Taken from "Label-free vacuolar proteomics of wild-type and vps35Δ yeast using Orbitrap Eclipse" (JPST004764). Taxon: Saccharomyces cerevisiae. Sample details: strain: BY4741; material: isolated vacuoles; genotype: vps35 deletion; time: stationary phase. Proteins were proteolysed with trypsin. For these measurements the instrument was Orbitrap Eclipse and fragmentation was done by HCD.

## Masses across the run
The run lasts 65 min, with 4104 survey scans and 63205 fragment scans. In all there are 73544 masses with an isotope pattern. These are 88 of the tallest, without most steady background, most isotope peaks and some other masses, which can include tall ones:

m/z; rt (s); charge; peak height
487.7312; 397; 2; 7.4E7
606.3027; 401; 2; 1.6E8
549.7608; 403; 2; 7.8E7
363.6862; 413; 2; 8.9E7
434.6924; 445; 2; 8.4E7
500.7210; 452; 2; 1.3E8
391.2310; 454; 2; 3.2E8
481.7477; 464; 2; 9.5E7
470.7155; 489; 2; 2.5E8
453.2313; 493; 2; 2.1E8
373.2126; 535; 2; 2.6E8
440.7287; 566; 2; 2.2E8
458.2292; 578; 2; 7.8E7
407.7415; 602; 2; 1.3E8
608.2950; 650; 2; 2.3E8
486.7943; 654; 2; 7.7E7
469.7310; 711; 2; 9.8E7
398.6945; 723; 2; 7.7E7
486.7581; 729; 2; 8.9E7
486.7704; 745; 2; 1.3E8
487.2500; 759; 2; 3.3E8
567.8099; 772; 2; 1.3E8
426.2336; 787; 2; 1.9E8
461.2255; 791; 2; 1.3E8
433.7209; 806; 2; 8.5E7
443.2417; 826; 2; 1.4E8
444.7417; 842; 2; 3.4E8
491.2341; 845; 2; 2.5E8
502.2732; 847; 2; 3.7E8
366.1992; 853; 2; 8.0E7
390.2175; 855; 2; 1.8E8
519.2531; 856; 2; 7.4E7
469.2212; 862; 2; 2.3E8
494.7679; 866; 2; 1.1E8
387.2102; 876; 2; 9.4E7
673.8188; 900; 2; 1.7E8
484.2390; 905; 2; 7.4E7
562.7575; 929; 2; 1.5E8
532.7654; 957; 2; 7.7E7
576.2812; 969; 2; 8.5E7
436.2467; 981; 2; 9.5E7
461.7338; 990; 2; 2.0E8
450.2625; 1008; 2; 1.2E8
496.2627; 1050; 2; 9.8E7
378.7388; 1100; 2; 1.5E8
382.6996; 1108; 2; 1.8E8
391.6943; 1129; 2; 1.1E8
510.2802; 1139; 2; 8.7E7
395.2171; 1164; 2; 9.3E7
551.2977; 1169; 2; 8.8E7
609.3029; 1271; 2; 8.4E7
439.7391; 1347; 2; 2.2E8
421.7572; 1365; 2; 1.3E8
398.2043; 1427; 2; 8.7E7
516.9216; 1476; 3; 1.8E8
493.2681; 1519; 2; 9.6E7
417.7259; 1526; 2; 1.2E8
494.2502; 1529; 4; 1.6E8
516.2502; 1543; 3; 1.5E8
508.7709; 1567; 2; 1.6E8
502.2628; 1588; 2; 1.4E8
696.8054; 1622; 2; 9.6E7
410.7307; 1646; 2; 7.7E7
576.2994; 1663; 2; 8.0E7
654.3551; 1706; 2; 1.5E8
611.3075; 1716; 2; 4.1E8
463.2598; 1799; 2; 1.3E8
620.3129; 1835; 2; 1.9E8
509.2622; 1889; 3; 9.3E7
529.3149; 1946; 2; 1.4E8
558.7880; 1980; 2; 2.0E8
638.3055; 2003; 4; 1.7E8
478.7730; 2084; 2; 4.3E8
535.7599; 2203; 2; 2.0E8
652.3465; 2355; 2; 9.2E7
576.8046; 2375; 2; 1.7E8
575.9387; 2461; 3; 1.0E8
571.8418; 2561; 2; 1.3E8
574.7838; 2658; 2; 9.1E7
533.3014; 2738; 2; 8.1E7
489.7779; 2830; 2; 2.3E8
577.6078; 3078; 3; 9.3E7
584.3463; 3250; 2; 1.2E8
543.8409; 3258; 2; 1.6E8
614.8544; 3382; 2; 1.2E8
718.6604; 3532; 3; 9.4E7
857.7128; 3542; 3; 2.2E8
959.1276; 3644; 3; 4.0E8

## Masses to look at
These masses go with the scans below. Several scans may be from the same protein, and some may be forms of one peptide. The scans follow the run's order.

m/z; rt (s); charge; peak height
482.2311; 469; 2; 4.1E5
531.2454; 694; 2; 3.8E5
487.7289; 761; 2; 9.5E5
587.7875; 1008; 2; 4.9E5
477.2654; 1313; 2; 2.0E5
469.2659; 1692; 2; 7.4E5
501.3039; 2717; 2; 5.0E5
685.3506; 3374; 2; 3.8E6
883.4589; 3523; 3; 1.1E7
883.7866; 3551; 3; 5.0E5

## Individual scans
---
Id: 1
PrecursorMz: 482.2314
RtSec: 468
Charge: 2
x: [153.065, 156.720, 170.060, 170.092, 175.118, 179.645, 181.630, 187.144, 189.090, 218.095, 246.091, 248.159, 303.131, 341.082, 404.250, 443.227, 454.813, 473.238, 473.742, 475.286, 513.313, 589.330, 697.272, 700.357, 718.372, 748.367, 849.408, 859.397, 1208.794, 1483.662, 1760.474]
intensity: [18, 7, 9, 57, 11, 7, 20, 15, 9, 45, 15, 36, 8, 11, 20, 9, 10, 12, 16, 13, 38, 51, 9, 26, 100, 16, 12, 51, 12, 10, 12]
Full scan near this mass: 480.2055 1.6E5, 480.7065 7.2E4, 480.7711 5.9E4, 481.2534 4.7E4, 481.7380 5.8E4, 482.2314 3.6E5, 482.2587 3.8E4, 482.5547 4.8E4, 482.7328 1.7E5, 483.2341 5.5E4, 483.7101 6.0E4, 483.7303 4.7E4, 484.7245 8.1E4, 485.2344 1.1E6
Interpretation: NMENAGVTK
Assignment confidence: confident, 99%
Labelled peaks: 218.095 a2 | 246.091 b2 | 248.159 y2 | 404.250 y4 | 475.286 y5 | 589.330 y6 | 700.357 y7-H2O | 718.372 y7 | 849.408 y8

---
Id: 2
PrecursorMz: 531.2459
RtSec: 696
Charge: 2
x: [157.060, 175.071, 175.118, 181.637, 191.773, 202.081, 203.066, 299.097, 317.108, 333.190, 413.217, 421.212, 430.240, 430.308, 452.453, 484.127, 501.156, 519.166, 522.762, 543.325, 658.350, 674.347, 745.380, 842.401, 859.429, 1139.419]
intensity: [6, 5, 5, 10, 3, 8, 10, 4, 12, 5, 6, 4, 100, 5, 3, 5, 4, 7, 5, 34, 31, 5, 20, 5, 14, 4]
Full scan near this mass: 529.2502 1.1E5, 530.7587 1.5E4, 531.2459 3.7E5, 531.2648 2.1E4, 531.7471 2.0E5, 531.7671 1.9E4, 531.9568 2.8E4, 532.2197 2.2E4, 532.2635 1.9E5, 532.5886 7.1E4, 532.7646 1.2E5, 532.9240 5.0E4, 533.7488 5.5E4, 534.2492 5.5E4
Interpretation: SDNSDIPSAR
Assignment confidence: confident, 99%
Labelled peaks: 175.071 a2 | 175.118 y1 | 202.081 NS internal | 203.066 b2 | 299.097 b3-H2O | 317.108 b3 | 333.190 y3 | 413.217 y4-NH3 | 421.212 y8-H2O++ | 430.240 y4 | 501.156 b5-H2O | 519.166 b5 | 543.325 y5 | 658.350 y6 | 745.380 y7 | 842.401 y8-NH3 | 859.429 y8

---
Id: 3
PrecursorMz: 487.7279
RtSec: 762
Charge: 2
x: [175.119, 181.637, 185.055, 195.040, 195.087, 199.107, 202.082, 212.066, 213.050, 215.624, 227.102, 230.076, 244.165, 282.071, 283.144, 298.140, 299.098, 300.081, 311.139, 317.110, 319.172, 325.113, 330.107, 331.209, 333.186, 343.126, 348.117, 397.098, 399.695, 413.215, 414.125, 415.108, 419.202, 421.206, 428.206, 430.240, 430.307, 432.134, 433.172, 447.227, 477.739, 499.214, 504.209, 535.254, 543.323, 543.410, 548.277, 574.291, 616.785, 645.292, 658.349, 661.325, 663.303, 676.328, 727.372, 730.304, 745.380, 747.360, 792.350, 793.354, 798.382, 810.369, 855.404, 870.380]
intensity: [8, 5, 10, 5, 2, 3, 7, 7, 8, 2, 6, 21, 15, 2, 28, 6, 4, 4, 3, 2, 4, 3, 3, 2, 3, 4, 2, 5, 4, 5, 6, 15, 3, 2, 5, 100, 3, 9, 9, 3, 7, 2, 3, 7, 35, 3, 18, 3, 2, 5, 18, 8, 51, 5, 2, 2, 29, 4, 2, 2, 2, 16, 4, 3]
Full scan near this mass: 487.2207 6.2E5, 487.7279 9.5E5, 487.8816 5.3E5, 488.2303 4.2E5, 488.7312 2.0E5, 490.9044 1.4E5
Relative to scan 2, this peptide measures about 87.04 Da lighter. The peaks in common include that scan's y1, y3, y4, y5, y6 and y7. Moved by the same mass: that scan's b3 to 230.076 (b2 here), b5 to 432.134 (b4 here).
Interpretation: DNSDIPSAR
Assignment confidence: confident, 99%
Labelled peaks: 175.119 y1 | 202.082 a2 | 212.066 b2-H2O | 213.050 b2-NH3 | 215.624 y4++ | 230.076 b2 | 299.098 b3-H2O | 300.081 b3-NH3 | 317.110 b3 | 333.186 y3 | 413.215 y4-NH3 | 414.125 b4-H2O | 415.108 b4-NH3 | 421.206 y8-H2O++ | 430.240 y4 | 432.134 b4 | 543.323 y5 | 658.349 y6 | 727.372 y7-H2O | 745.380 y7

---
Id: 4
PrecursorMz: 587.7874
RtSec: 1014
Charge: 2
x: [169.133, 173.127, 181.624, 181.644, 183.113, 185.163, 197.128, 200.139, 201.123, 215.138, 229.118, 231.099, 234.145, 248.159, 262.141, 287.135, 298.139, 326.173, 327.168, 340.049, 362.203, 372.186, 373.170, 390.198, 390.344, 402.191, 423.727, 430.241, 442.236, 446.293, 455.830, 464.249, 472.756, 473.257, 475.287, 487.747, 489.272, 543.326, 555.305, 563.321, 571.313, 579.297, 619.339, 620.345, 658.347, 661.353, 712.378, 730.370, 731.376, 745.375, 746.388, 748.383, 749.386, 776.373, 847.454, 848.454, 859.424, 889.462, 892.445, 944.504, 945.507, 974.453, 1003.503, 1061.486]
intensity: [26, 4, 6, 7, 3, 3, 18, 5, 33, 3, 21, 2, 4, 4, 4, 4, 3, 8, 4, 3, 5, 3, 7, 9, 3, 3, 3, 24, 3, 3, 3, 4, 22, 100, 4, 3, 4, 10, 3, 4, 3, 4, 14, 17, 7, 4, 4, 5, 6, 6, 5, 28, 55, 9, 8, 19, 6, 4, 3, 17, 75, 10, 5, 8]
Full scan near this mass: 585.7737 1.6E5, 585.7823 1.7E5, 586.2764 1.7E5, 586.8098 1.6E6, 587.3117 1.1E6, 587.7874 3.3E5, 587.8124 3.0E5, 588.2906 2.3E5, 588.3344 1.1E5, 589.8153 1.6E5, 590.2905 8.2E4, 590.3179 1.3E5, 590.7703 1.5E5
Relative to scan 2, the neutral mass is about 113.08 Da heavier. Recurring here: scan 2's y4, y5, y6, y7 and y8.
Interpretation: LSDNSDIPSAR
Assignment confidence: confident, 99%
Labelled peaks: 173.127 a2 | 183.113 b2-H2O | 201.123 b2 | 298.139 b3-H2O | 430.241 y4 | 543.326 y5 | 658.347 y6 | 745.375 y7 | 859.424 y8 | 974.453 y9 | 1061.486 y10

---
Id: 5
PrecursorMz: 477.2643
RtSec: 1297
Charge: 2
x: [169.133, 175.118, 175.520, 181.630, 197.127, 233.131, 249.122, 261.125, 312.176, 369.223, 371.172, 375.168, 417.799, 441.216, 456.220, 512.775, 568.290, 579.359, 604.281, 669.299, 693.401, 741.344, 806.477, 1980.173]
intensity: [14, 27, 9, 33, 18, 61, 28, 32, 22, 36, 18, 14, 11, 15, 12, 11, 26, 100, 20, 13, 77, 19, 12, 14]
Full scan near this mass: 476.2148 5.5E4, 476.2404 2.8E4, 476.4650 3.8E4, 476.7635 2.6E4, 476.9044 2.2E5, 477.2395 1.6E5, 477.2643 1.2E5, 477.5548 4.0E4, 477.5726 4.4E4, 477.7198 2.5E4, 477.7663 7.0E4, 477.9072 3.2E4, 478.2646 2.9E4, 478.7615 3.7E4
Interpretation: M[Oxidation]INPLPPR
Assignment confidence: confident, 99%
Labelled peaks: 175.118 y1 | 197.127 b2-CH4SO | 233.131 a2 | 261.125 b2 | 369.223 y3 | 375.168 b3 | 579.359 y5 | 693.401 y6

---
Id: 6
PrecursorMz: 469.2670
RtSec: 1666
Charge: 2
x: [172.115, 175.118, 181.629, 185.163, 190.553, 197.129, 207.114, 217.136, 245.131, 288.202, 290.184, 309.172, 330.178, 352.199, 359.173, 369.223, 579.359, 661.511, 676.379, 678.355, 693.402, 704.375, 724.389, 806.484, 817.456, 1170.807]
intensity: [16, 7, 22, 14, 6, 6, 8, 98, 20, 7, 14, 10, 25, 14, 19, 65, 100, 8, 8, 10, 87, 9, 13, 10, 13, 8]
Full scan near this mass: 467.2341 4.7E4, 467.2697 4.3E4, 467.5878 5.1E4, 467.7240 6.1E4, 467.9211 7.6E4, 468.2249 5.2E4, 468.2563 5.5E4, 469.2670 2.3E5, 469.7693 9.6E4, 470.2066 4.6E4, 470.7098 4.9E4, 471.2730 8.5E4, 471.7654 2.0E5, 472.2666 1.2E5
Relative to scan 5, this peptide measures about 15.99 Da lighter. Recurring here: that scan's y1, y3, y5 and y6. Shifted by that mass: that scan's b2 to 245.131, b3 to 359.173.
Interpretation: MINPLPPR
Assignment confidence: confident, 99%
Labelled peaks: 175.118 y1 | 217.136 a2 | 245.131 b2 | 290.184 y5++ | 352.199 y3-NH3 | 359.173 b3 | 369.223 y3 | 579.359 y5 | 676.379 y6-NH3 | 693.402 y6 | 806.484 y7

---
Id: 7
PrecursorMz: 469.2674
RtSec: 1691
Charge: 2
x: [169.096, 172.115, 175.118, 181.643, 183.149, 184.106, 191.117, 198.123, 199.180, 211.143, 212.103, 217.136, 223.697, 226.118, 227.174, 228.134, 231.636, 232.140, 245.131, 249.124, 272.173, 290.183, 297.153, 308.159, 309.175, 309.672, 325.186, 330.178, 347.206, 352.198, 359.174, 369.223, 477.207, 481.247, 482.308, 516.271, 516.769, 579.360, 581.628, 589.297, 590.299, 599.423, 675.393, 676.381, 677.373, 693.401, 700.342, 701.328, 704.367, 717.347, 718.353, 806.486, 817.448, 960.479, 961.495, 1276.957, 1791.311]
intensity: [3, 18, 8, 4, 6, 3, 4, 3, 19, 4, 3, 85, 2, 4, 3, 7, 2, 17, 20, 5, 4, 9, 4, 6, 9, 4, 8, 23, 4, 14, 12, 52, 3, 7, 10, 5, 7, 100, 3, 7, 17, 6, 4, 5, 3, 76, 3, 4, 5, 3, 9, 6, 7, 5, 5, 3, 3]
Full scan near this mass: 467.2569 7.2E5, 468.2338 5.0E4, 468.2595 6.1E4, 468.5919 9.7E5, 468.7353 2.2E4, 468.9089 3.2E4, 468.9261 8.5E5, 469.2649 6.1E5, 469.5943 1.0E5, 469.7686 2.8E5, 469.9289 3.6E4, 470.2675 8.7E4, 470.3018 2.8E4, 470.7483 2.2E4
The same precursor as scan 6 and at about the same time. Shared peaks include scan 6's b2, b3, y1, y3, y5, y5++, y6 and y7.
Interpretation: MINPLPPR
Assignment confidence: confident, 99%
Labelled peaks: 175.118 y1 | 183.149 PL-CO internal | 184.106 NP-CO internal | 211.143 PL internal | 212.103 NP internal | 217.136 a2 | 228.134 IN internal | 245.131 b2 | 272.173 y2 | 290.183 y5++ | 325.186 INP internal | 347.206 y6++ | 352.198 y3-NH3 | 359.174 b3 | 369.223 y3 | 482.308 y4 | 579.360 y5 | 676.381 y6-NH3 | 693.401 y6 | 806.486 y7

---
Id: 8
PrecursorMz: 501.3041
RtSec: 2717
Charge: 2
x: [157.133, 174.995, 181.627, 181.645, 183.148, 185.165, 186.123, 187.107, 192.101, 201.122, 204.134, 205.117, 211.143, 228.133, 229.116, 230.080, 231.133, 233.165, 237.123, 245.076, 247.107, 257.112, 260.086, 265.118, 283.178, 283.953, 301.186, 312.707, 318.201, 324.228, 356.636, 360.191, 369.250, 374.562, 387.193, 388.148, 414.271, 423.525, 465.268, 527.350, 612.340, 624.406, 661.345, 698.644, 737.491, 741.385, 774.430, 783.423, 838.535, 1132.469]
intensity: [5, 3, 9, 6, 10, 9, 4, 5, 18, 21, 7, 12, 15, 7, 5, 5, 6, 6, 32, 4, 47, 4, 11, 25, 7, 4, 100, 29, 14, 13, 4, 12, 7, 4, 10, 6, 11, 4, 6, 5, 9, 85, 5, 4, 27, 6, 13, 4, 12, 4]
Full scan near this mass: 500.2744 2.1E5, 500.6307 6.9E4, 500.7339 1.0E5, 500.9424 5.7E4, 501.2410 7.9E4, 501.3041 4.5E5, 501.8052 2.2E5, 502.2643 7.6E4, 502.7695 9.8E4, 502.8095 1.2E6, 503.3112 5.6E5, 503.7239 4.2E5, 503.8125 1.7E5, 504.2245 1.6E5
Interpretation: YTLPLLPGK
Assignment confidence: confident, 99%
Labelled peaks: 183.148 LP-CO internal | 186.123 y2-H2O | 187.107 y2-NH3 | 204.134 y2 | 211.143 LP internal | 237.123 a2 | 247.107 b2-H2O | 265.118 b2 | 283.178 y3-H2O | 301.186 y3 | 312.707 y6++ | 324.228 LPL internal | 360.191 b3-H2O | 369.250 y7++ | 414.271 y4 | 527.350 y5 | 624.406 y6 | 737.491 y7 | 838.535 y8

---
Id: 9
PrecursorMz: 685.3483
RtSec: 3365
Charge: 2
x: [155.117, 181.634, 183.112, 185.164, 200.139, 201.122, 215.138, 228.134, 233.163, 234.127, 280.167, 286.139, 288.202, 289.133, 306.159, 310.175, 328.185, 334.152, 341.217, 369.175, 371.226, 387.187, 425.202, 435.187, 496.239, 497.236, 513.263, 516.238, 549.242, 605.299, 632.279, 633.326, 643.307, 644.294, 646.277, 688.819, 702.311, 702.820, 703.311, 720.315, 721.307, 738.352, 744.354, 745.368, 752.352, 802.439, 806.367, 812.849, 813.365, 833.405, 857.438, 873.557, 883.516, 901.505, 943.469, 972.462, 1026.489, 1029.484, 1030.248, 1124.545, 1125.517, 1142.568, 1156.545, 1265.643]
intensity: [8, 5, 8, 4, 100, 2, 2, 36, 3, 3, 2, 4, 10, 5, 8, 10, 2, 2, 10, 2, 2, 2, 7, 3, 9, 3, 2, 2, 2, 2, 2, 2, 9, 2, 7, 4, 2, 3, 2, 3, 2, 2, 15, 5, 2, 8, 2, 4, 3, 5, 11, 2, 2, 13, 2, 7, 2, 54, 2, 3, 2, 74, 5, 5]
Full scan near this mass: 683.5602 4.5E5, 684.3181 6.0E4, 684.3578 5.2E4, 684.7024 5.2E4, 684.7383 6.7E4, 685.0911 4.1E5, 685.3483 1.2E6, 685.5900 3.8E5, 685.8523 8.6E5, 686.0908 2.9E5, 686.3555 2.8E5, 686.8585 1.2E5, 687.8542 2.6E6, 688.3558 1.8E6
Interpretation: NILGDITFADYK
Assignment confidence: fairly confident, 90%
Labelled peaks: 200.139 a2 | 215.138 IT internal | 228.134 b2 | 286.139 LGD internal | 310.175 y2 | 341.217 b3 | 387.187 GDIT internal | 425.202 y3 | 435.187 TFAD internal | 496.239 y4 | 513.263 b5 | 643.307 y5 | 744.354 y6 | 857.438 y7 | 972.462 y8 | 1029.484 y9 | 1142.568 y10

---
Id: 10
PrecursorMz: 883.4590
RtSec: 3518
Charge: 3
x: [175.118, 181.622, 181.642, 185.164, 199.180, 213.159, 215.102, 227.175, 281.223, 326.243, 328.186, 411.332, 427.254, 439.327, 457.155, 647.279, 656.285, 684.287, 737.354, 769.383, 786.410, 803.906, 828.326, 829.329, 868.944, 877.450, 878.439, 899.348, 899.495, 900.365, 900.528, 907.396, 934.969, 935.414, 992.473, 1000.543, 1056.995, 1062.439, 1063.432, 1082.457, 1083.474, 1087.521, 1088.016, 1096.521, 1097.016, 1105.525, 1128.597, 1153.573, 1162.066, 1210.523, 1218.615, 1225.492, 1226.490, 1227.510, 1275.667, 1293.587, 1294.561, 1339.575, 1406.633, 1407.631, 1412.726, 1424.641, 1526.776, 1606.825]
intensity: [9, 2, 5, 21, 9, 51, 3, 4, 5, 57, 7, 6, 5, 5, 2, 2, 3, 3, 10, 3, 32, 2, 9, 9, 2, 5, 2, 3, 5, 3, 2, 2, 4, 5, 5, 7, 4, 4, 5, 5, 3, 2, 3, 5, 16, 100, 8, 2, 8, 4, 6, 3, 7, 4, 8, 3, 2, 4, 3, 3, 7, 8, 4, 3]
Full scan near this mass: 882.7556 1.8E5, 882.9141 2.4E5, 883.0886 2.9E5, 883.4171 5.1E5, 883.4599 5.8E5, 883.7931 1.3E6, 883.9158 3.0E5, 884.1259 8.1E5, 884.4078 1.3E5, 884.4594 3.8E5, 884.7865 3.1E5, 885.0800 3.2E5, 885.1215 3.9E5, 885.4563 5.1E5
Interpretation: LVLIPEDDNLNHFQTLPTNALDR
Assignment confidence: confident, 99%
Labelled peaks: 175.118 y1 | 185.164 a2 | 199.180 LI-CO internal | 213.159 b2 | 227.175 LI internal | 326.243 b3 | 411.332 a4 | 439.327 b4 | 457.155 PEDD internal | 684.287 PEDDNL internal | 769.383 y7-NH3 | 786.410 y7 | 868.944 y15-NH3++ | 877.450 y15++ | 899.495 y8 | 934.969 y16++ | 992.473 y17++ | 1000.543 y9 | 1056.995 y18++ | 1096.521 y19-H2O++ | 1097.016 y19-NH3++ | 1105.525 y19++ | 1128.597 y10 | 1162.066 y20++ | 1218.615 y21++ | 1275.667 y11 | 1412.726 y12 | 1526.776 y13

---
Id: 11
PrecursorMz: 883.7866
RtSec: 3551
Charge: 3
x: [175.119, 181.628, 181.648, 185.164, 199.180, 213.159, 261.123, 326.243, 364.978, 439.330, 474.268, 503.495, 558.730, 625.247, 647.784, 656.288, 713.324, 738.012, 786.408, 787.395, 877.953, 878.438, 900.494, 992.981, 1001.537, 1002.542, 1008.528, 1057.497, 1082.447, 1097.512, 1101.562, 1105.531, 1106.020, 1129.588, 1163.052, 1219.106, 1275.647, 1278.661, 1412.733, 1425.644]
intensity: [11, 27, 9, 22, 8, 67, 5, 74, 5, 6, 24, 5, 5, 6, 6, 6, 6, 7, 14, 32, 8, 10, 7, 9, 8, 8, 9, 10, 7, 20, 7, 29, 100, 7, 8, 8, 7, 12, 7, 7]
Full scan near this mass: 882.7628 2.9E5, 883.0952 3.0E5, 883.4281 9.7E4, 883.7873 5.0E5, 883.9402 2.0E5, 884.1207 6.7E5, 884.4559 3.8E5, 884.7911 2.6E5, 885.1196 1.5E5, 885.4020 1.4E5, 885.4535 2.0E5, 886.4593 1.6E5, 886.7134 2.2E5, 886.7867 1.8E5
Against scan 10, this peptide measures about 0.98 Da heavier. Recurring here: that scan's b2, b3, b4 and y1. Shifted by that mass, divided by the ion's charge: that scan's y7 to 787.395, y8 to 900.494, y9 to 1001.537, y10 to 1129.588, y15++ to 877.953.
Interpretation: LVLIPEDDNLNHFQTLPTN[Deamidated]ALDR
Assignment confidence: fairly confident, 95%
Labelled peaks: 175.119 y1 | 185.164 a2 | 213.159 b2 | 326.243 b3 | 439.330 b4 | 474.268 y4 | 787.395 y7 | 877.953 y15++ | 900.494 y8 | 992.981 y17++ | 1001.537 y9 | 1002.542 y9 iso1 | 1057.497 y18++ | 1097.512 y19-NH3++ | 1106.020 y19++ | 1129.588 y10 | 1219.106 y21++

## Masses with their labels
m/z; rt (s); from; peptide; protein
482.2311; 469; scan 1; NMENAGVTK; RMD8
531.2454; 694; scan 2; SDNSDIPSAR; RMD8
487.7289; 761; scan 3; DNSDIPSAR; RMD8
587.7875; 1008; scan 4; LSDNSDIPSAR; RMD8
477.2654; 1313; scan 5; M[Oxidation]INPLPPR; RMD8
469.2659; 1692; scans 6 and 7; MINPLPPR; RMD8
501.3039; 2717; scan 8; YTLPLLPGK; RMD8
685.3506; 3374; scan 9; NILGDITFADYK; RMD8
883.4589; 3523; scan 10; LVLIPEDDNLNHFQTLPTNALDR; RMD8
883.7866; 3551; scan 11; LVLIPEDDNLNHFQTLPTN[Deamidated]ALDR; RMD8

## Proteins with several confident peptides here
- Scans 1, 2, 3, 4, 5, 6, 7, 8, 9, 10 and 11: 8 peptides of Sporulation protein RMD8 (RMD8, P43620). These scans cover residues 46-54, 91-101, 126-133, 141-163, 228-236 and 447-458 of its 662 residues.